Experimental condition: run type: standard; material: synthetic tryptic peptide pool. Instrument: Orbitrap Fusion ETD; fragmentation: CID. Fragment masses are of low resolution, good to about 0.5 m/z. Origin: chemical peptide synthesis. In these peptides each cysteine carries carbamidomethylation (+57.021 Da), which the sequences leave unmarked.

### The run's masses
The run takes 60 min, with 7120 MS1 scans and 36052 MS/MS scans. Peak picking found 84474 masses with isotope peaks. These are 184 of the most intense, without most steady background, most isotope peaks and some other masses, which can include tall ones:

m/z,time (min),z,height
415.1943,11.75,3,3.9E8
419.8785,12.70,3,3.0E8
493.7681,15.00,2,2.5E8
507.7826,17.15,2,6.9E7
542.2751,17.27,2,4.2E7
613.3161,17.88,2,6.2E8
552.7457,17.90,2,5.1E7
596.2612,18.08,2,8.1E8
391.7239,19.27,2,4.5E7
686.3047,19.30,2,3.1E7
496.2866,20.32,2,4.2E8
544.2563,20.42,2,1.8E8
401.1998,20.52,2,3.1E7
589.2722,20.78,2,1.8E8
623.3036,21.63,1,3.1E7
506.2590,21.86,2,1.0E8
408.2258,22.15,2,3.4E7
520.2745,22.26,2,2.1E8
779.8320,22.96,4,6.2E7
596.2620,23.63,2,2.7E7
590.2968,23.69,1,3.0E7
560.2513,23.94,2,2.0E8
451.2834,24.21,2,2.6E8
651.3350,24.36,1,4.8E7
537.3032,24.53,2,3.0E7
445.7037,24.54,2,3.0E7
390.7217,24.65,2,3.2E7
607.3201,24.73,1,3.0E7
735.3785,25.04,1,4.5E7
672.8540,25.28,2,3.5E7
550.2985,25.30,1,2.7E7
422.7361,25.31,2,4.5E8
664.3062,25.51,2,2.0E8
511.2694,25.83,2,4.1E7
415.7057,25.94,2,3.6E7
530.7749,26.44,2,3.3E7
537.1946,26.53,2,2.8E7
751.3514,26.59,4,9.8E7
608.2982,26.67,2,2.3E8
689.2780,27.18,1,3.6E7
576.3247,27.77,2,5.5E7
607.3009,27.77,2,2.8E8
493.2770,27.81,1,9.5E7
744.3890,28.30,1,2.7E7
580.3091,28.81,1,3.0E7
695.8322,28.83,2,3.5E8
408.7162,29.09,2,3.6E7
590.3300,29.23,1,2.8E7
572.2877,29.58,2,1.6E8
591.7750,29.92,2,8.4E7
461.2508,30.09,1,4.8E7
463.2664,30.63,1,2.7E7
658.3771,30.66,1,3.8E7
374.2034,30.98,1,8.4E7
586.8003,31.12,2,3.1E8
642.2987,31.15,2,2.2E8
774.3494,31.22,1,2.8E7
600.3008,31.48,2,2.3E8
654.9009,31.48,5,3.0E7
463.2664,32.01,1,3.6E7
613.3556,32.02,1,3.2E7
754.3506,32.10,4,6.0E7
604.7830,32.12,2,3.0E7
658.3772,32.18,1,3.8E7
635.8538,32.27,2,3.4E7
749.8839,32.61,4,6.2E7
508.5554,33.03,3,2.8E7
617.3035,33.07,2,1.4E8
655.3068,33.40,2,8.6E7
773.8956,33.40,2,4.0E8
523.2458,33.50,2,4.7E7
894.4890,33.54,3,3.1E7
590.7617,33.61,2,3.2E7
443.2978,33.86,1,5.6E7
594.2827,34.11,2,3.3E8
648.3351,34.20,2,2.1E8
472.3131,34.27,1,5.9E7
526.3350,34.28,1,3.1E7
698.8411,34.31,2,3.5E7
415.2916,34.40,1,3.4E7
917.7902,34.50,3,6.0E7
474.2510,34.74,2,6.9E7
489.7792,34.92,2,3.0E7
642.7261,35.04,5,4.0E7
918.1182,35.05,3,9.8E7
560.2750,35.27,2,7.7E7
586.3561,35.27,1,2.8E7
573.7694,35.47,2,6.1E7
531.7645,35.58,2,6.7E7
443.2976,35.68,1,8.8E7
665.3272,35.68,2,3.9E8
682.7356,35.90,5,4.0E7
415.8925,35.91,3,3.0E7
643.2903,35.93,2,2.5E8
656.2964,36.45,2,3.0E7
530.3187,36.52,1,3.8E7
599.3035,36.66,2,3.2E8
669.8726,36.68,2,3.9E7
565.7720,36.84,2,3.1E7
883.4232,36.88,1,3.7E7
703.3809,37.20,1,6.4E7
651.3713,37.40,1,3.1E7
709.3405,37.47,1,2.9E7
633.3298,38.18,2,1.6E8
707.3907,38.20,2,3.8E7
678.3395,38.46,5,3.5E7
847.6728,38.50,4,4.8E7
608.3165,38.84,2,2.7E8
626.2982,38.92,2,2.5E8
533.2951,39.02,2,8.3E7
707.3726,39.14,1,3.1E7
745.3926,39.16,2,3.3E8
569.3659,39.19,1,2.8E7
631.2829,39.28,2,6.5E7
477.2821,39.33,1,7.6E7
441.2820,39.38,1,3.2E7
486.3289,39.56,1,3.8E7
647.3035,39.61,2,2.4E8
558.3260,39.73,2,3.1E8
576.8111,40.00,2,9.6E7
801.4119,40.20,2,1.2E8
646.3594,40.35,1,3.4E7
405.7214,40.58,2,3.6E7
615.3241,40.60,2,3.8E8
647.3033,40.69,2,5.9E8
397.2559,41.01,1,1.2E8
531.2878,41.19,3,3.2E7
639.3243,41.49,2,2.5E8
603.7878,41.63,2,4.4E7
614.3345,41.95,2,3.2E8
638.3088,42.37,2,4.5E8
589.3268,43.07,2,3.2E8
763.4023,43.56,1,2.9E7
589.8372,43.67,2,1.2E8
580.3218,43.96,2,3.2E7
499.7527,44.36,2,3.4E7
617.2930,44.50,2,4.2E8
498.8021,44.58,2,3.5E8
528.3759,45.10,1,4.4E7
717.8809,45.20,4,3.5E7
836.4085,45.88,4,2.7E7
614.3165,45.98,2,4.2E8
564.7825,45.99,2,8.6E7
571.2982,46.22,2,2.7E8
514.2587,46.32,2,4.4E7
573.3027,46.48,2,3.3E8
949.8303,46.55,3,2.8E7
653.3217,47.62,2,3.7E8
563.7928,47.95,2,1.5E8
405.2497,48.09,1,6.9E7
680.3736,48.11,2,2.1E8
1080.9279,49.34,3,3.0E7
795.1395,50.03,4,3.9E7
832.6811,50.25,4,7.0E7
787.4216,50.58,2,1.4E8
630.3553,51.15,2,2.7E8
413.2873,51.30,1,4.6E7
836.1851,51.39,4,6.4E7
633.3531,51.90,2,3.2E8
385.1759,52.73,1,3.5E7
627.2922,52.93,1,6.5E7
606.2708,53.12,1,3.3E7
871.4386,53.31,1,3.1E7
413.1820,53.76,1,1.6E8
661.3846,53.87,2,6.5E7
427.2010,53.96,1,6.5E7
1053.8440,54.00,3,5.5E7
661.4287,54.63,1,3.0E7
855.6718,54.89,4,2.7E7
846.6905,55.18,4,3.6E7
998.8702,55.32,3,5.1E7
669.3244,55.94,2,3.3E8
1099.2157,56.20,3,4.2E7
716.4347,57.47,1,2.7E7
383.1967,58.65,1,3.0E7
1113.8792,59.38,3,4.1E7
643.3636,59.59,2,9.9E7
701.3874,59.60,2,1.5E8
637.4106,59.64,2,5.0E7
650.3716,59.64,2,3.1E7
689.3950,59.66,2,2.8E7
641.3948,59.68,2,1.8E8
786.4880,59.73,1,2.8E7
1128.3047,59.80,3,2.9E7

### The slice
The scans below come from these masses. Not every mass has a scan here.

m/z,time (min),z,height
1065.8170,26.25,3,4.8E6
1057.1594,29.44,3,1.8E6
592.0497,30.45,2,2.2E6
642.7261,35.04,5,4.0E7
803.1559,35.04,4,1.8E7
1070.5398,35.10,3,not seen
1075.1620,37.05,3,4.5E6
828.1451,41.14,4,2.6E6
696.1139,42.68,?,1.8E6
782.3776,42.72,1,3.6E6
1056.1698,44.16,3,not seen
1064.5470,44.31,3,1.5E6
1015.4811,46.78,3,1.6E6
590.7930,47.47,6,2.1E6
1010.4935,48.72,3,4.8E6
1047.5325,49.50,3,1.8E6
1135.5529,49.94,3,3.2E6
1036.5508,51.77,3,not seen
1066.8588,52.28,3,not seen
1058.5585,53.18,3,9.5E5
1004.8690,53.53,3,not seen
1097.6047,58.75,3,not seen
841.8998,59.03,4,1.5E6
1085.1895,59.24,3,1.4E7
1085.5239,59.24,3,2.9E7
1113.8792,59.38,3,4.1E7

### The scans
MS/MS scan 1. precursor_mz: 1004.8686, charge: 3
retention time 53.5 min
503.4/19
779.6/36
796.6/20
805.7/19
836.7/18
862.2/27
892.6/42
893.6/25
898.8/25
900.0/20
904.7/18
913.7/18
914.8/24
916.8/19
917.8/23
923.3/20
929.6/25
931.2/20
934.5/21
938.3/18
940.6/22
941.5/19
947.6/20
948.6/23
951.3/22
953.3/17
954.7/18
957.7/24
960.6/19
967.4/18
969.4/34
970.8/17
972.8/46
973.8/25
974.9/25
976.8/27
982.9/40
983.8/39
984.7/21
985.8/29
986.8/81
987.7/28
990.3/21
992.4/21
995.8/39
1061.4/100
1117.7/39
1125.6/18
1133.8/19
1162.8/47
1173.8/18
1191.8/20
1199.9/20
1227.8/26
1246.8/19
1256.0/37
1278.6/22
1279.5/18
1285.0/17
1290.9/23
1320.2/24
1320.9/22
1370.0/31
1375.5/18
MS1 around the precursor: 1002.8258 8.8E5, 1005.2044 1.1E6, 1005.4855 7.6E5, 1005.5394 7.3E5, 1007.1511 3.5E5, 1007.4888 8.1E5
Candidates:
1) DLIISISHDNTSALELQGNVIYLEVQK - high
Identified fragments: {"y4": 503.4, "y6": 779.6, "b15-H2O++": 796.6, "b15++": 805.7, "b16++": 862.2, "y7": 892.6, "y7 iso1": 893.6, "y17++": 953.3, "b18++": 954.7, "b20++": 1061.4, "b21++": 1117.7, "y10": 1162.8, "b23++": 1256.0, "y11": 1290.9, "b24++": 1320.2, "b25++": 1370.0}

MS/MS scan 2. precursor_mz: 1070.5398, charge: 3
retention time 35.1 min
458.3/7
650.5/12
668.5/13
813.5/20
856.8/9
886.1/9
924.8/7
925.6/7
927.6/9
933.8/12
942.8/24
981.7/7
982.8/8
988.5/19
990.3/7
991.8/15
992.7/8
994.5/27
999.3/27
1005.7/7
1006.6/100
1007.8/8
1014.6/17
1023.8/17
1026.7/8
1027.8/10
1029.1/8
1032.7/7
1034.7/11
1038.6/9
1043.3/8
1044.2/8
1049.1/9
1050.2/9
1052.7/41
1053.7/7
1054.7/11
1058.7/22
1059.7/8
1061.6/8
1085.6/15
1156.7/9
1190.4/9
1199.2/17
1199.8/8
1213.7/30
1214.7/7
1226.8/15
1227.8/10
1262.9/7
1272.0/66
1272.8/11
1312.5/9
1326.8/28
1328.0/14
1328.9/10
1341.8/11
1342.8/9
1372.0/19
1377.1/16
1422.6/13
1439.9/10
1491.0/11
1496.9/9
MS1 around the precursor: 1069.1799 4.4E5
Candidates:
1) TQHTSLPLSKAPENEHLLGAASNPEEPWR - very high
Identified fragments: {"y3": 458.3, "b6-H2O or y17+++": 650.5, "b6": 668.5, "y6": 813.5, "b16++ or y24+++": 886.1, "y7": 927.6, "b17-H2O++": 933.8, "b17++": 942.8, "b18-H2O++": 990.3, "y27+++": 994.5, "b18++": 999.3, "y8": 1014.6, "y18++": 1023.8, "b19++": 1027.8, "y9": 1085.6, "y10": 1156.7, "b23-H2O++": 1190.4, "b23++": 1199.2, "y11": 1213.7, "y11 iso1": 1214.7, "y23-H2O++": 1262.9, "y23++": 1272.0, "b25++": 1312.5, "y12": 1326.8, "y25++": 1372.0, "b26++": 1377.1, "y26++": 1422.6, "y13": 1439.9, "y27++": 1491.0}

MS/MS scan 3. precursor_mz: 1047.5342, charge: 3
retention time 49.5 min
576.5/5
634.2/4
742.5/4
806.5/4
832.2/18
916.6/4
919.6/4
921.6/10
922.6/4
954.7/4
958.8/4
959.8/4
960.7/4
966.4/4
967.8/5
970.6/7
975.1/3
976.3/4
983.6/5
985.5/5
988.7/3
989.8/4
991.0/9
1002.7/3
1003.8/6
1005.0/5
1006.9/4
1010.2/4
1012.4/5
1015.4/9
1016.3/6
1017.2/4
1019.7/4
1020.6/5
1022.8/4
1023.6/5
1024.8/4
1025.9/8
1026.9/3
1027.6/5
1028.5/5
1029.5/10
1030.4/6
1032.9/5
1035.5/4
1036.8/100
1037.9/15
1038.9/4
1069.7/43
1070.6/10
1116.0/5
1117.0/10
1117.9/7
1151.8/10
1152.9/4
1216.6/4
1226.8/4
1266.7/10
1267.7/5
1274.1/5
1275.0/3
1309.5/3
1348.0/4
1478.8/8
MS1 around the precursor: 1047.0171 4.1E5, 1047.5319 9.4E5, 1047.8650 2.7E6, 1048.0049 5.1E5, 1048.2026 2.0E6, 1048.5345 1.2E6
Candidates:
1) SPEVVVDDEVPGPSAPWIDPSPQPQSLGLK - high
Identified fragments: {"y7": 742.5, "y15++": 832.2, "y18++": 959.8, "y9": 967.8, "b9": 970.6, "y20++": 1036.8, "b10": 1069.7, "b10 iso1": 1070.6, "y11": 1151.8, "y11 iso1": 1152.9, "y12": 1266.7, "y12 iso1": 1267.7}

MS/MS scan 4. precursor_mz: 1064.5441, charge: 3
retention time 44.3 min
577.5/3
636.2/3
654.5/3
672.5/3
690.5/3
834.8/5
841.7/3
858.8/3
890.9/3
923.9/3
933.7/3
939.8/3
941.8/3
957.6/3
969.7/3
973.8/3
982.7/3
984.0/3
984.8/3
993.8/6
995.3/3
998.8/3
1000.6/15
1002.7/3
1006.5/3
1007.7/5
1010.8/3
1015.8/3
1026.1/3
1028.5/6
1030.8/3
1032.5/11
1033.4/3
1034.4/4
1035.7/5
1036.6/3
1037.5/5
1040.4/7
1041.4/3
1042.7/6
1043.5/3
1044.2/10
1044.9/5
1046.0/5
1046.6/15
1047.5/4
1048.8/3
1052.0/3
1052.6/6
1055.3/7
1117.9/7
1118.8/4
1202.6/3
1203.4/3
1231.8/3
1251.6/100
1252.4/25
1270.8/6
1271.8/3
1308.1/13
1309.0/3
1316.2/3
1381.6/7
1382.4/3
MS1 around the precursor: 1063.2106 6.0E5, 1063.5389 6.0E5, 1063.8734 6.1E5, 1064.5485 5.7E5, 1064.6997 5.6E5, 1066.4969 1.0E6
Candidates:
1) AVASTFIPGLNPQ[Deamidated]NPHYIPGYTGHCPLLR - very low
2) AVASTFIPGLN[Deamidated]PQNPHYIPGYTGHCPLLR - very low
3) AVASTFIPGLNPQN[Deamidated]PHYIPGYTGHCPLLR - very low
Too few site-determining ions to place the modification firmly.
Identified fragments, taking the likeliest candidate: {"b7": 690.5, "b10": 957.6, "y22++": 1251.6, "y23++": 1308.1}

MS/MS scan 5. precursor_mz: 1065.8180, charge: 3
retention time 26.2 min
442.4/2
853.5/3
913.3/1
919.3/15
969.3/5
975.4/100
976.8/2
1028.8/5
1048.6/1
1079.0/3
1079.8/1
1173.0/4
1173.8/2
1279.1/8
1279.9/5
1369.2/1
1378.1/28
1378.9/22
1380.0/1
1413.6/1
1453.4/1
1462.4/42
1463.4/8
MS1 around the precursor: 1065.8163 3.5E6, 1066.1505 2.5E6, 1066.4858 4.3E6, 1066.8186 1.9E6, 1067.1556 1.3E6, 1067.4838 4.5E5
Candidates:
1) LCPAPTPDSTPGLSQGGETCQQGCPGRNPR - low
Identified fragments: {"y20++": 1079.0, "y22++": 1173.0, "y24++": 1279.1}

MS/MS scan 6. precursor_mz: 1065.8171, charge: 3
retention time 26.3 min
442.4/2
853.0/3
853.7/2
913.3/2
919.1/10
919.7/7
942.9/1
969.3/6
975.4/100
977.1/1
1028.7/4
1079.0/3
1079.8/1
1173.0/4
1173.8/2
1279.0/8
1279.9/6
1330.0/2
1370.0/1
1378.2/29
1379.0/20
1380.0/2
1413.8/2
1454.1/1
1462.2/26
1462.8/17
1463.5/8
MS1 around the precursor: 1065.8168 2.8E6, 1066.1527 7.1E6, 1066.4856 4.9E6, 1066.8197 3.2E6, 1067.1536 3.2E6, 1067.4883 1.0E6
Candidates:
1) LCPAPTPDSTPGLSQGGETCQQGCPGRNPR - low
Identified fragments: {"b4": 442.4, "y24+++": 853.0, "y26+++": 919.1, "y20++": 1079.0, "y22++": 1173.0, "y24++": 1279.0, "b28++": 1462.8}

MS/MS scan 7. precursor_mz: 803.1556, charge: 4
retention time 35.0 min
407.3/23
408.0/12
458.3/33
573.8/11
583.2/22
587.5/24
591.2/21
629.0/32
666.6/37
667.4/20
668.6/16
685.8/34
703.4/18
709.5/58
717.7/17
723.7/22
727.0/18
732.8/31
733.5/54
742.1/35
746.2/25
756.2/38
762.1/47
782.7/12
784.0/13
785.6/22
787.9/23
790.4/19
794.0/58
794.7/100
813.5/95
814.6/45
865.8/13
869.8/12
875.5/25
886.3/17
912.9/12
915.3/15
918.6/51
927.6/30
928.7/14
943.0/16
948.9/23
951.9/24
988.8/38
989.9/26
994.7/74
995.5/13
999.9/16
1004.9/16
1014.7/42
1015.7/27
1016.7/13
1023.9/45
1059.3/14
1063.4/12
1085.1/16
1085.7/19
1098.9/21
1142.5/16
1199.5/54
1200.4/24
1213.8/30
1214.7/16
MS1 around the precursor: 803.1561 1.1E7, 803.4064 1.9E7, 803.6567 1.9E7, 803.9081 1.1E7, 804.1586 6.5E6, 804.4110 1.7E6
Same neutral mass as scan 2, at another charge and at about the same time. The peaks in common include that scan's y3, y6, y7, y8, y9, y11, y18++ and y27+++.
Candidates:
1) TQHTSLPLSKAPENEHLLGAASNPEEPWR - very high
Identified fragments: {"y6++": 407.3, "y3": 458.3, "b11++": 583.2, "y4": 587.5, "b17+++": 629.0, "b18+++": 666.6, "b19+++": 685.8, "b20+++": 709.5, "b22+++": 762.1, "y6": 813.5, "y6 iso1": 814.6, "b16++ or y24+++": 886.3, "b26+++": 918.6, "y7": 927.6, "y7 iso1": 928.7, "y26+++": 948.9, "y27+++": 994.7, "y8": 1014.7, "y8 iso1": 1015.7, "y18++": 1023.9, "y19++": 1059.3, "b20++": 1063.4, "y9": 1085.7, "b21++": 1098.9, "b22++": 1142.5, "b23++": 1199.5, "y11": 1213.8, "y11 iso1": 1214.7}

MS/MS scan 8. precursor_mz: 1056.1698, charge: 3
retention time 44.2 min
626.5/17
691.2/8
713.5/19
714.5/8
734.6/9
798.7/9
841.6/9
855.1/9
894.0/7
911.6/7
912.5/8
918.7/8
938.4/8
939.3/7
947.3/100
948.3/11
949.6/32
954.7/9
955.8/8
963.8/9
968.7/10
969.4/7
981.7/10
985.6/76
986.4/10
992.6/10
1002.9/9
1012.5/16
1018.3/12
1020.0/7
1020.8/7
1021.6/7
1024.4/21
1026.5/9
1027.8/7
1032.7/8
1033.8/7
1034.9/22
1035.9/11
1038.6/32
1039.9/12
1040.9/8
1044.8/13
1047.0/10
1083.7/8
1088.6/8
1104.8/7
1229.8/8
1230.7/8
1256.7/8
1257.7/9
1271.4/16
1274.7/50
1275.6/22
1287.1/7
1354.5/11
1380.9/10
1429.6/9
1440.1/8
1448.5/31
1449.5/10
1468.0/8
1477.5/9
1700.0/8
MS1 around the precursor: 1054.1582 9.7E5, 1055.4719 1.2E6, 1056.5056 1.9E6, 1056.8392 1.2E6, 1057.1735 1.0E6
Candidates:
1) GESSVQNEQEGEPSLQSPSLELQSPAWPR - high
Identified fragments: {"y5": 626.5, "y12++": 691.2, "y6": 713.5, "y6 iso1": 714.5, "y13++": 734.6, "y14++": 798.7, "y7": 841.6, "y15++": 855.1, "b17++": 894.0, "y17++": 947.3, "y8": 954.7, "b19++": 985.6, "y9": 1083.7, "b10": 1088.6, "y20++": 1104.8, "b12-H2O": 1256.7, "b12-NH3": 1257.7, "b24++": 1271.4, "b12": 1274.7, "b12 iso1": 1275.6, "y24++ or b13-NH3": 1354.5, "y12": 1380.9, "b27++": 1448.5, "y13": 1468.0, "b16": 1700.0}

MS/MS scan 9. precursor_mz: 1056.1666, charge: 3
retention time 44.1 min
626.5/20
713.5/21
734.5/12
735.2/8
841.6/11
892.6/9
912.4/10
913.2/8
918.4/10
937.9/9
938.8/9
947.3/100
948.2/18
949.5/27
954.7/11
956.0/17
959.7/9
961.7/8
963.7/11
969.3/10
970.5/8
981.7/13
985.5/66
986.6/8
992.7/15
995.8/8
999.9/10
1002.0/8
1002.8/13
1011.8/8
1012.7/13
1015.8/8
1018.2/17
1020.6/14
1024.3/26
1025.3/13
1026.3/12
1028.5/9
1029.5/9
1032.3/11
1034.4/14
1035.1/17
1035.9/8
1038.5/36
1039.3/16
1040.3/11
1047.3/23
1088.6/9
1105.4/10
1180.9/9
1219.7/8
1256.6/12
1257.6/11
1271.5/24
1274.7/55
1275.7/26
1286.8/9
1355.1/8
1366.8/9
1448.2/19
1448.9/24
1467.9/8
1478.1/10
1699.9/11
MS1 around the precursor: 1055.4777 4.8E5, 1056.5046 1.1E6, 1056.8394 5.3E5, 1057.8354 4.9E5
Same precursor as scan 8 and at about the same time. Shared peaks include that scan's b27++, y5, y6, y7, y8, y13, y13++ and y17++.
Candidates:
1) GESSVQNEQEGEPSLQSPSLELQSPAWPR - high
Identified fragments: {"y5": 626.5, "y6": 713.5, "y13++": 734.5, "y7": 841.6, "y17++": 947.3, "y8": 954.7, "b9": 959.7, "b19++": 985.5, "y18++": 1011.8, "b10": 1088.6, "b12-H2O": 1256.6, "b24++": 1271.5, "b12": 1274.7, "b12 iso1": 1275.7, "b27++": 1448.2, "y13": 1467.9, "b16": 1699.9}

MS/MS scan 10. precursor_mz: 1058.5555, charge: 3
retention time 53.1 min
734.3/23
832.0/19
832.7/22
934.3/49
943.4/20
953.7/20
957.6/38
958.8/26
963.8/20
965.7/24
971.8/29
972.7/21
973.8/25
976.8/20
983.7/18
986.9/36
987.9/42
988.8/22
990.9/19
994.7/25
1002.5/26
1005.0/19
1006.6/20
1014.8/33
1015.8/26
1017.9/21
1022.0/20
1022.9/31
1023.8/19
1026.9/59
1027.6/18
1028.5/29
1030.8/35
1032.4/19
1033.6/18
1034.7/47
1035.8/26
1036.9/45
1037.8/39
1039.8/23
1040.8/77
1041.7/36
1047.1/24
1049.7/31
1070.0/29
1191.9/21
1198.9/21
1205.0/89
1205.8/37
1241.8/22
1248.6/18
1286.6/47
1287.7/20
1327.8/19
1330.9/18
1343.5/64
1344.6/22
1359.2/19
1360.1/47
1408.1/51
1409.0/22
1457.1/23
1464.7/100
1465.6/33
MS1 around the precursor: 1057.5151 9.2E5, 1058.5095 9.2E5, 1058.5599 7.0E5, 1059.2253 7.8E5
Candidates:
1) VM[Oxidation]LENYGNVASLGFPVPKPELISQLEQGK - moderate
Identified fragments: {"y15++": 832.0, "y17++": 934.3, "y27+++": 976.8, "y18++": 990.9, "y20++": 1070.0, "y23++": 1205.0, "y11": 1241.8, "y24++": 1286.6, "y25++": 1343.5, "y26++": 1408.1, "y27++": 1464.7}

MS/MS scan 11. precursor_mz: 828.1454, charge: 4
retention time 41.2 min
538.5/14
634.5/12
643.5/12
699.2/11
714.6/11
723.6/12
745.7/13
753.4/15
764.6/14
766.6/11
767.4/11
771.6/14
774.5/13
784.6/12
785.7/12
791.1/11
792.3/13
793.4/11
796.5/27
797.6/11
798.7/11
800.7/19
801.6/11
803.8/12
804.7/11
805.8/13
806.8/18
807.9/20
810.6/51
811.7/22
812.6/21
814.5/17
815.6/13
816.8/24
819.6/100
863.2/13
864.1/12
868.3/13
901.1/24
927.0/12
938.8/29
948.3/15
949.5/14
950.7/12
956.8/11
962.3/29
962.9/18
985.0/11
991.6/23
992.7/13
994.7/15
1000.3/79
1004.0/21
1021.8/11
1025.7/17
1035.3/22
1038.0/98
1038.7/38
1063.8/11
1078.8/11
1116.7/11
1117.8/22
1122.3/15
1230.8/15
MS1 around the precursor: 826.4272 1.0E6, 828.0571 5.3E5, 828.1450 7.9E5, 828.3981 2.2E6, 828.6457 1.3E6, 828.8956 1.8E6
Candidates:
1) AQILALLKSESSSSCEELNSEM[Oxidation]TEHFPQK - high
Identified fragments: {"b7": 723.6, "y16++": 991.6, "y27+++": 1038.0, "y18++": 1078.8}

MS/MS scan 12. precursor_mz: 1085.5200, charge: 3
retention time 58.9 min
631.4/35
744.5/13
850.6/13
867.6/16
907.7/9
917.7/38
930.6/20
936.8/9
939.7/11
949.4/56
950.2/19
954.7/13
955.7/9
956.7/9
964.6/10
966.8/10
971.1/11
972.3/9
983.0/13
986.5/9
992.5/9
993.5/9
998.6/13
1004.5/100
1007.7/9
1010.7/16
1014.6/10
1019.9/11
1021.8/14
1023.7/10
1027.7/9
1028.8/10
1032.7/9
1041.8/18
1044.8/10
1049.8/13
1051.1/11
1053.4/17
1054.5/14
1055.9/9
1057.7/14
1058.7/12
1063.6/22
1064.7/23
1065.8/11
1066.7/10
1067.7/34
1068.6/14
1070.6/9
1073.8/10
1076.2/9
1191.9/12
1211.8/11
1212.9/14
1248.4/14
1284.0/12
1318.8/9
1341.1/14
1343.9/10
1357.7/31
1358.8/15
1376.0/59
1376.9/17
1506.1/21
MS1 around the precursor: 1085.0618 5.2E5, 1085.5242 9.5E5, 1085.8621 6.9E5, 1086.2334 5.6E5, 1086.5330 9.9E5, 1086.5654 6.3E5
Candidates:
1) AACAEAGQAGVHAYPSGSPFLFWEQYLGLR selected as M+1 - very low
2) AACAEAGQAGVHAYPSGSPFLFWEQ[Deamidated]YLGLR - very low
Identified fragments, taking the likeliest candidate: {"b7": 631.4, "y16++": 949.4, "b11": 986.5, "y8": 1064.7, "y8 iso1": 1065.8, "y9": 1211.8, "y21++": 1212.9, "y22++": 1248.4, "y24++": 1341.1, "b14": 1357.7, "b14 iso1": 1358.8, "y25++": 1376.0}

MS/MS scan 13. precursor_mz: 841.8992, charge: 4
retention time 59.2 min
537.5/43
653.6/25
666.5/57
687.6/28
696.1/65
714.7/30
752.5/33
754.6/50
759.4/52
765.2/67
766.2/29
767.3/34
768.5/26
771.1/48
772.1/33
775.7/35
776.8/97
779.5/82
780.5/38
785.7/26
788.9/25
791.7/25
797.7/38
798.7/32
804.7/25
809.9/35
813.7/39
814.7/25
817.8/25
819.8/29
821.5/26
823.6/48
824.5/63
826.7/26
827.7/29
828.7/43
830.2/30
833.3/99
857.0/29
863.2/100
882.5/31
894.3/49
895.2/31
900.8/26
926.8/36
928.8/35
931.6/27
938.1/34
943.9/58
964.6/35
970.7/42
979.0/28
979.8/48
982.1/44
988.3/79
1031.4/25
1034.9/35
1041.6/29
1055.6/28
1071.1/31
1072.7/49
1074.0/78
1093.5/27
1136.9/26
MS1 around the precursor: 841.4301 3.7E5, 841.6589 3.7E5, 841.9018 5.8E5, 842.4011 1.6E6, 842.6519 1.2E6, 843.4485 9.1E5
Candidates:
1) ENQYFHVHGGIEFDISTPSIENALEDFQK - high
Identified fragments: {"y4": 537.5, "y5": 666.5, "y6": 779.5, "y6 iso1": 780.5, "b15++": 894.3, "b24+++": 900.8, "y8": 964.6, "b17++": 988.3, "y27+++": 1041.6, "b8": 1055.6, "y9": 1093.5, "b20++": 1136.9}

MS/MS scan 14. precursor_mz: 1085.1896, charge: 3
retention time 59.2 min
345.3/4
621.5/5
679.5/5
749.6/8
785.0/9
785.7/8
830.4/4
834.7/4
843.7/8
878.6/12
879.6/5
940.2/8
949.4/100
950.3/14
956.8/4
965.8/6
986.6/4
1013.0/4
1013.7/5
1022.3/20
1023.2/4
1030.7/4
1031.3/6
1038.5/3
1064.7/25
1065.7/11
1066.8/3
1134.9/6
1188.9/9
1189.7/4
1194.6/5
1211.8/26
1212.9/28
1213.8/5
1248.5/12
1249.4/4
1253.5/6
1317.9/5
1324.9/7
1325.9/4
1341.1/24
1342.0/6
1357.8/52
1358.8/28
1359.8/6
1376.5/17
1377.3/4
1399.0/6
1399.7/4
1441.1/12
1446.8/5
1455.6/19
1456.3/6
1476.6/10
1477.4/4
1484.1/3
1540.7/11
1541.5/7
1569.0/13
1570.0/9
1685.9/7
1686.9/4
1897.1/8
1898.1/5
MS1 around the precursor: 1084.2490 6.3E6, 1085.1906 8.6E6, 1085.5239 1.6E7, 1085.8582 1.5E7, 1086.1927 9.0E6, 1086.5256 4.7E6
Candidates:
1) AACAEAGQAGVHAYPSGSPFLFWEQYLGLR - very high
Identified fragments: {"y3": 345.3, "y5": 621.5, "b14++": 679.5, "y6": 749.6, "y12++": 785.0, "b9": 830.4, "b18++": 843.7, "y7": 878.6, "y7 iso1": 879.6, "y16-H2O++": 940.2, "y16++": 949.4, "b20++": 965.8, "b11": 986.6, "b21++": 1022.3, "y17++": 1030.7, "y8": 1064.7, "y8 iso1": 1065.7, "y19++": 1134.9, "b23++": 1188.9, "b13": 1194.6, "y9": 1211.8, "y21++": 1212.9, "y22++": 1248.5, "b24++": 1253.5, "y10": 1324.9, "y10 iso1": 1325.9, "y24++": 1341.1, "b14": 1357.8, "b14 iso1": 1358.8, "y25++": 1376.5, "b26++": 1399.0, "y26++": 1441.1, "b27++": 1455.6, "y27++": 1476.6, "b29++": 1540.7, "y12": 1569.0, "y12 iso1": 1570.0, "b18": 1685.9, "b18 iso1": 1686.9, "y16": 1897.1, "y16 iso1": 1898.1}

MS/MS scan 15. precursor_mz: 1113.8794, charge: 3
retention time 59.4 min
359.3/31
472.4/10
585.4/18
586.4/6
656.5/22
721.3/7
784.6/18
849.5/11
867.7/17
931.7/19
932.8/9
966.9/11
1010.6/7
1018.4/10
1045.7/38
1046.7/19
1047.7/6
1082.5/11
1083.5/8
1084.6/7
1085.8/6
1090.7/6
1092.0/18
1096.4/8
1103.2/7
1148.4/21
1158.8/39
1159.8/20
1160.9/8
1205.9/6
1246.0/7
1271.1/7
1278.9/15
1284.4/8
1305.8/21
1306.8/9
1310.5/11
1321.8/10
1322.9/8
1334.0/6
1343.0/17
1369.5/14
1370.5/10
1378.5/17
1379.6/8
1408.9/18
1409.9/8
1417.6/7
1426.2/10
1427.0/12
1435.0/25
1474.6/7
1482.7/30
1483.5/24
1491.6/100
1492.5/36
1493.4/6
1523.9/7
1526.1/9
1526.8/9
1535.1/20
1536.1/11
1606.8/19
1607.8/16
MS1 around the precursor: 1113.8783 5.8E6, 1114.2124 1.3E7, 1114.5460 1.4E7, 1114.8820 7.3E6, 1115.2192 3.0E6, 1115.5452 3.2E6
Candidates:
1) SEECSQKPVLFGEDPLDSYLNFQALISPR - very high
Identified fragments: {"y3": 359.3, "y4": 472.4, "y5": 585.4, "y5 iso1": 586.4, "y6": 656.5, "b6": 721.3, "y7": 784.6, "b7": 849.5, "y15++": 867.7, "y8": 931.7, "y8 iso1": 932.8, "b17++": 966.9, "y18++": 1018.4, "y9": 1045.7, "y9 iso1": 1046.7, "y20++ or b20++": 1148.4, "y10": 1158.8, "y10 iso1": 1159.8, "b22++": 1278.9, "b11": 1305.8, "b11 iso1": 1306.8, "y23++": 1310.5, "y11": 1321.8, "y11 iso1": 1322.9, "b23++": 1343.0, "b24++": 1378.5, "y12": 1408.9, "y12 iso1": 1409.9, "b25++": 1435.0, "b26++": 1491.6, "y13": 1523.9, "b27-H2O++": 1526.1, "b27++": 1535.1, "b14": 1606.8, "b14 iso1": 1607.8}

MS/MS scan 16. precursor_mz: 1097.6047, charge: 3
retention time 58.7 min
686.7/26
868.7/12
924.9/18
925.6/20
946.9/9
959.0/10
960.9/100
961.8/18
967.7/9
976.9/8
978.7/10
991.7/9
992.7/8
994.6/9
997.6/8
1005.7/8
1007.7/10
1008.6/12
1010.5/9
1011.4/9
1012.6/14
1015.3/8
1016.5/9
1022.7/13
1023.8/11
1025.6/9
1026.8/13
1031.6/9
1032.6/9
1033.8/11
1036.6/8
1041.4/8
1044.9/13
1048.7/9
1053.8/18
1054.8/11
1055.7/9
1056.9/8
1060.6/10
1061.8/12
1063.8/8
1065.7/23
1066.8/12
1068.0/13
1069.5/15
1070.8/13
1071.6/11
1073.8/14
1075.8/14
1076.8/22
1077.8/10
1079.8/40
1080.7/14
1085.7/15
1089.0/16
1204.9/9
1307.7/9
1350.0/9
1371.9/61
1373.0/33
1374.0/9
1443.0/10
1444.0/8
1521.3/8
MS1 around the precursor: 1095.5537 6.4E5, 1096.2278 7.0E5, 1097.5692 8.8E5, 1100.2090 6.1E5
Candidates:
1) HIPPCIHIPLANVCILAPPM[Oxidation]LNPIIYGIK - high
Identified fragments: {"b15++": 868.7, "b16++": 924.9, "b17++": 960.9, "b9": 1065.7, "b9 iso1": 1066.8, "b24++": 1350.0, "y12": 1371.9, "y12 iso1": 1373.0, "y13": 1443.0, "y13 iso1": 1444.0}

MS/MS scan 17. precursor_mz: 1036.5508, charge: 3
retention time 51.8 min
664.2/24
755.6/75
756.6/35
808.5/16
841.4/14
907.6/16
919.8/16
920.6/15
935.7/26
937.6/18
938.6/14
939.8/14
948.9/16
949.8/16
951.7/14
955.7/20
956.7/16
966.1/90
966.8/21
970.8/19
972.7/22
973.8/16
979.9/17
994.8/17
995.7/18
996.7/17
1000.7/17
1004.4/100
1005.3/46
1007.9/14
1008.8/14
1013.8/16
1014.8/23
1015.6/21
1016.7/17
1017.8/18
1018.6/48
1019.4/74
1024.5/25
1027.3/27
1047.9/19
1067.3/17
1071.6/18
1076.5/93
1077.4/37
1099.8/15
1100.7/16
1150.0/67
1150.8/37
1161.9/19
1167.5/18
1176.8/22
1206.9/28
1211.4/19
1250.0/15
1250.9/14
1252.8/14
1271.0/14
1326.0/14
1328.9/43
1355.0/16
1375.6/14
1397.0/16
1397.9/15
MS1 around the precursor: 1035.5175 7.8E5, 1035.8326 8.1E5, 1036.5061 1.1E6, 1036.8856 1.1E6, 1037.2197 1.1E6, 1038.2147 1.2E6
Candidates:
1) SAAGLSSLVDLGPPLM[Oxidation]EKQVFAYSTATIPK - high
Identified fragments: {"y9": 951.7, "y17++": 970.8, "y18++": 1019.4, "y19++": 1047.9, "b12": 1071.6, "y21++": 1161.9, "y22++": 1211.4, "y25++": 1355.0}

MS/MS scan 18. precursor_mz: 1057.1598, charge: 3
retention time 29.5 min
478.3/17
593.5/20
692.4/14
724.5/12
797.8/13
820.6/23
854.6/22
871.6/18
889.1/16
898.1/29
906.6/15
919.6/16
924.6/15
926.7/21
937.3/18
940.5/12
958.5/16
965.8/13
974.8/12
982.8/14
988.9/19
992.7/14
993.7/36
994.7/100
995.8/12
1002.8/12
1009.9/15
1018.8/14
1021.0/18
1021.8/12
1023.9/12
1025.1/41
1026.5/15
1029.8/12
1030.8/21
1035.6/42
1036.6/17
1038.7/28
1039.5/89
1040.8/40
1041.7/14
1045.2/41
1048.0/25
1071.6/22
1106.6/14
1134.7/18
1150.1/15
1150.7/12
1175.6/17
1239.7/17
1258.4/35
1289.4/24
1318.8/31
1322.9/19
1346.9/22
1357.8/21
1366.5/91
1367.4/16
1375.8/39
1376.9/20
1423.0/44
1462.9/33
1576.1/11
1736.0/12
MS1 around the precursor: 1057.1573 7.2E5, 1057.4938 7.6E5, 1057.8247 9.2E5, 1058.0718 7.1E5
Candidates:
1) STHLSESESLPEHCLSGPSSQVQVDTTEK - very high
Identified fragments: {"y4": 478.3, "y5": 593.5, "y6": 692.4, "b7-H2O": 724.5, "y7": 820.6, "b15++": 854.6, "b8": 871.6, "b16-H2O++": 889.1, "b16++": 898.1, "y8": 919.6, "b17++": 926.7, "y17++": 937.3, "b9-H2O": 940.5, "b9": 958.5, "y18-H2O++": 992.7, "y27+++": 994.7, "b19++": 1018.8, "b10": 1071.6, "y20++": 1106.6, "y10": 1134.7, "y21++": 1150.1, "b22++": 1175.6, "b23++": 1239.7, "y23++": 1258.4, "b24++": 1289.4, "y12": 1318.8, "y24++": 1322.9, "b25++": 1346.9, "y25++": 1366.5, "y13": 1375.8, "y13 iso1": 1376.9, "y26++": 1423.0, "y14": 1462.9, "y16": 1736.0}

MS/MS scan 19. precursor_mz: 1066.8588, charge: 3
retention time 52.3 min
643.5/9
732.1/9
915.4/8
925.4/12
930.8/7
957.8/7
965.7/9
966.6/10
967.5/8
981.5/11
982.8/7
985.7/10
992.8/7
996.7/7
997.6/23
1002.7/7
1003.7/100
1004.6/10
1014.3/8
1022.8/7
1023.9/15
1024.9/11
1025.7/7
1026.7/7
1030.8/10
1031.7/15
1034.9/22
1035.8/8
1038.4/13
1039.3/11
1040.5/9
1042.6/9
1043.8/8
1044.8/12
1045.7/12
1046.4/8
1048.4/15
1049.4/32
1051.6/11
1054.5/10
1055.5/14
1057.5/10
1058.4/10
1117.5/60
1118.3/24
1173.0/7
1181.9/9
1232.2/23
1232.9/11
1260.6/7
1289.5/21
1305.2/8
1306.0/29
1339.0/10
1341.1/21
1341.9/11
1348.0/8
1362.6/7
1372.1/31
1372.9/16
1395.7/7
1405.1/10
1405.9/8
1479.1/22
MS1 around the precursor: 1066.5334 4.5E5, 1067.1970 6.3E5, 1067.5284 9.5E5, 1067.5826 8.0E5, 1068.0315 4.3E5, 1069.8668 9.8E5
Candidates:
1) NQFQAFTQ[Deamidated]PATDGLSEPDVFAIAPFRSSR - very low
Identified fragments: {"y13++": 732.1, "y17++": 925.4, "b9-NH3": 1046.4, "y21++ or b10-NH3": 1117.5, "y22++": 1181.9, "y23++": 1232.2, "y24++": 1306.0, "y25++": 1341.1, "y26++": 1405.1, "y27++": 1479.1}

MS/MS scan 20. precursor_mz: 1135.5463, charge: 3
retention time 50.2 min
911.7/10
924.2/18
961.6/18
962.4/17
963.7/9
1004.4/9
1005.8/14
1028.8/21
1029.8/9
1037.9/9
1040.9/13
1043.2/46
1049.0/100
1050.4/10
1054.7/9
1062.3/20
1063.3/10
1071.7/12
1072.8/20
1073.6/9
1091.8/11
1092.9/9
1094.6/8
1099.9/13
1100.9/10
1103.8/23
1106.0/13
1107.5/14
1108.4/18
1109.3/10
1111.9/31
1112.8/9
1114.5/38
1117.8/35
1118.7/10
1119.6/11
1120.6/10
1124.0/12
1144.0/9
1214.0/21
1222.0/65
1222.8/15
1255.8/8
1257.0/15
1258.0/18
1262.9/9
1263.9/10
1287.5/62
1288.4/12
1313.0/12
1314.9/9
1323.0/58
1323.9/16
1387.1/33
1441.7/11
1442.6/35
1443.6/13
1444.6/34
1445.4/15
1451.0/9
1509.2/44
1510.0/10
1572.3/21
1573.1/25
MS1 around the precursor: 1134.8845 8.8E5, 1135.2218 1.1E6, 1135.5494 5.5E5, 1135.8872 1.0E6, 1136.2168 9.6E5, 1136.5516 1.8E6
Candidates:
1) FLQEDQAMGVYLYGELM[Oxidation]VSEDARQQQLAR - high
Identified fragments: {"y16++": 924.2, "y17++": 1005.8, "y27+++": 1049.0, "y18++": 1062.3, "b10": 1119.6, "b10 iso1": 1120.6, "y21++": 1222.0, "y22++": 1287.5, "y23++": 1323.0, "y25++": 1444.6, "y26++": 1509.2, "y27++": 1573.1}

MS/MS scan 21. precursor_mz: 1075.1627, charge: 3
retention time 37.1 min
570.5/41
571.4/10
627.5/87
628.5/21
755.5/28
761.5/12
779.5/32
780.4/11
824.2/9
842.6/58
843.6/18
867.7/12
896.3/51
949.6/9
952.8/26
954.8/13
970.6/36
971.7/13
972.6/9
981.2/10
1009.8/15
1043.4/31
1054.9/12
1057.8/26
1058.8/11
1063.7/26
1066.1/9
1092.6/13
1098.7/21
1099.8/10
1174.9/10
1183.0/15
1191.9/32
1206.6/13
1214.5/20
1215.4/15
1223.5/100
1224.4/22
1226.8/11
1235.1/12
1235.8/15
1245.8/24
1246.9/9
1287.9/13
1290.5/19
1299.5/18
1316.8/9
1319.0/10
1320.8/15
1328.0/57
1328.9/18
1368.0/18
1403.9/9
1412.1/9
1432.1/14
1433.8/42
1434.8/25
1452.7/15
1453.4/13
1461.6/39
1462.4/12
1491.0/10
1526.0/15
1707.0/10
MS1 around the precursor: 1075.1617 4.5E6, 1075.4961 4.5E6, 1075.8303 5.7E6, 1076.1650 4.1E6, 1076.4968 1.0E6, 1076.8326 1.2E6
Candidates:
1) TIFQCEPSENNLGSENSAFQQSQGPAVQR - very high
Identified fragments: {"y5": 570.5, "y5 iso1": 571.4, "y6": 627.5, "y6 iso1": 628.5, "y7": 755.5, "b6-H2O": 761.5, "b6": 779.5, "b6 iso1": 780.4, "y15++": 824.2, "y8": 842.6, "y8 iso1": 843.6, "y16++": 867.7, "y17++": 896.3, "y18++": 952.8, "b17++": 954.8, "y9": 970.6, "y9 iso1": 971.7, "b18-H2O++": 981.2, "y19++": 1009.8, "y20-H2O++": 1057.8, "b19++": 1063.7, "b9": 1092.6, "y10": 1098.7, "y10 iso1": 1099.8, "y22++": 1174.9, "b21++": 1191.9, "b10": 1206.6, "y23++": 1223.5, "b22++": 1235.1, "y11": 1245.8, "y11 iso1": 1246.9, "y24++": 1287.9, "b23++": 1299.5, "y12": 1316.8, "b11": 1320.8, "b24++": 1328.0, "y25++": 1368.0, "y13": 1403.9, "b26++": 1412.1, "b12": 1433.8, "b12 iso1": 1434.8, "b27++": 1461.6}

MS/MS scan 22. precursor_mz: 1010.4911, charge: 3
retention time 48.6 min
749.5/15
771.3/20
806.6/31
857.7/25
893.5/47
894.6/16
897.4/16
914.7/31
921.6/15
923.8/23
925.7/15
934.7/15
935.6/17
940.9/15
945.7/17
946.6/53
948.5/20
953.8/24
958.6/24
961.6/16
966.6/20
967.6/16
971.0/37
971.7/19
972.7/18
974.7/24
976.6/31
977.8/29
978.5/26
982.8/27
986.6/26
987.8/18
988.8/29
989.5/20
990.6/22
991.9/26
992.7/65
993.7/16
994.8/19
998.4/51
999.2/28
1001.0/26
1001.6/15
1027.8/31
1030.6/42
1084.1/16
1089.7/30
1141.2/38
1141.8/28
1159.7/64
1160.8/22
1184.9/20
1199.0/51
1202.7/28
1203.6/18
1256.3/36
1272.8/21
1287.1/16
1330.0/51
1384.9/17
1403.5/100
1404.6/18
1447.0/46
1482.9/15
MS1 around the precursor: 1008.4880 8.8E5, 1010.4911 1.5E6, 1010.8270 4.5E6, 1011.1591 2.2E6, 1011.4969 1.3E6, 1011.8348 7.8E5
Candidates:
1) HSFFDDNILLNSSGPLIEHSSGSLTGER - very high
Identified fragments: {"b6": 749.5, "y8": 806.6, "y17++": 857.7, "y9": 893.5, "y9 iso1": 894.6, "y18++": 914.7, "a8": 948.5, "b8-H2O": 958.6, "y19++": 971.0, "b8": 976.6, "y20++": 1027.8, "y10": 1030.6, "y21++": 1084.1, "b9": 1089.7, "y22++": 1141.2, "y11": 1159.7, "y11 iso1": 1160.8, "b22++": 1184.9, "y23++": 1199.0, "b10": 1202.7, "b10 iso1": 1203.6, "y24++": 1256.3, "y12": 1272.8, "y25++": 1330.0, "y26++": 1403.5, "y27++": 1447.0, "y14": 1482.9}

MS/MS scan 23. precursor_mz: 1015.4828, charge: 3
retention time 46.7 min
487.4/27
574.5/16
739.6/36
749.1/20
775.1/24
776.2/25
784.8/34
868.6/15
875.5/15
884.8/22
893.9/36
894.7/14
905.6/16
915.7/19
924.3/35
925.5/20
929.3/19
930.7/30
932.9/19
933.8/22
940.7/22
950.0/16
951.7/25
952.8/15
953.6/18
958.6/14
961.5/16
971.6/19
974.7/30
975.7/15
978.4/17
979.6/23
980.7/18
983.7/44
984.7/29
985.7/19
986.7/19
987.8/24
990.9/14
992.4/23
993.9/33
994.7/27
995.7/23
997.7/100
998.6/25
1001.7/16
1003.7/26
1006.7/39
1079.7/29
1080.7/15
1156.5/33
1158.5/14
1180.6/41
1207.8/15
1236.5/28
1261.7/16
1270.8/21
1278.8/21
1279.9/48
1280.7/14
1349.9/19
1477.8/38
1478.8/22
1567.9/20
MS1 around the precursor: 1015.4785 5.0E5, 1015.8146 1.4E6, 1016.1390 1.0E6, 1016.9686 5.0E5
Candidates:
1) PLESLSLHGCLAAM[Oxidation]APSITSSEDSSPSQR - high
Identified fragments: {"y4": 487.4, "y5": 574.5, "y14++": 739.6, "b14++": 749.1, "y15++": 775.1, "b15++": 784.8, "y8": 905.6, "b18-H2O++": 924.3, "b19-H2O++": 974.7, "b19++": 983.7, "y9": 992.4, "y10": 1079.7, "y10 iso1": 1080.7, "y11": 1180.6, "b11": 1207.8, "b24++": 1236.5, "b25-H2O++": 1270.8, "b12": 1278.8, "b25++": 1279.9, "b13": 1349.9, "y14": 1477.8, "y14 iso1": 1478.8, "b15": 1567.9}

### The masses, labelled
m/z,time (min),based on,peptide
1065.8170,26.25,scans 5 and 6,LCPAPTPDSTPGLSQGGETCQQGCPGRNPR (uncertain)
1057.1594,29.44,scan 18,STHLSESESLPEHCLSGPSSQVQVDTTEK
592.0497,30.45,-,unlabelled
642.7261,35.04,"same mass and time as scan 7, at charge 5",TQHTSLPLSKAPENEHLLGAASNPEEPWR
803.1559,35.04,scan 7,TQHTSLPLSKAPENEHLLGAASNPEEPWR
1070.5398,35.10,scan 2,TQHTSLPLSKAPENEHLLGAASNPEEPWR
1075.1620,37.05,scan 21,TIFQCEPSENNLGSENSAFQQSQGPAVQR
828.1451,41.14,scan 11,AQILALLKSESSSSCEELNSEM[Oxidation]TEHFPQK
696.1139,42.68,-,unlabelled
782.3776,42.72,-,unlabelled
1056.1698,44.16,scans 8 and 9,GESSVQNEQEGEPSLQSPSLELQSPAWPR
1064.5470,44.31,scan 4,AVASTFIPGLNPQ[Deamidated]NPHYIPGYTGHCPLLR (only a guess)
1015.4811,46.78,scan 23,PLESLSLHGCLAAM[Oxidation]APSITSSEDSSPSQR
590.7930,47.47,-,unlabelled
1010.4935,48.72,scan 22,HSFFDDNILLNSSGPLIEHSSGSLTGER
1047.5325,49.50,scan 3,SPEVVVDDEVPGPSAPWIDPSPQPQSLGLK
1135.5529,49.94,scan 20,FLQEDQAMGVYLYGELM[Oxidation]VSEDARQQQLAR
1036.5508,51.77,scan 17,SAAGLSSLVDLGPPLM[Oxidation]EKQVFAYSTATIPK
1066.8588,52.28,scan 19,NQFQAFTQ[Deamidated]PATDGLSEPDVFAIAPFRSSR (only a guess)
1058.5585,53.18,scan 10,VM[Oxidation]LENYGNVASLGFPVPKPELISQLEQGK (uncertain)
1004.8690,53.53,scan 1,DLIISISHDNTSALELQGNVIYLEVQK
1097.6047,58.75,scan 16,HIPPCIHIPLANVCILAPPM[Oxidation]LNPIIYGIK
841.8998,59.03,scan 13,ENQYFHVHGGIEFDISTPSIENALEDFQK
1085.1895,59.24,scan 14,AACAEAGQAGVHAYPSGSPFLFWEQYLGLR
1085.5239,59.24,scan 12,AACAEAGQAGVHAYPSGSPFLFWEQYLGLR selected as M+1 (only a guess)
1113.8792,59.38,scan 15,SEECSQKPVLFGEDPLDSYLNFQALISPR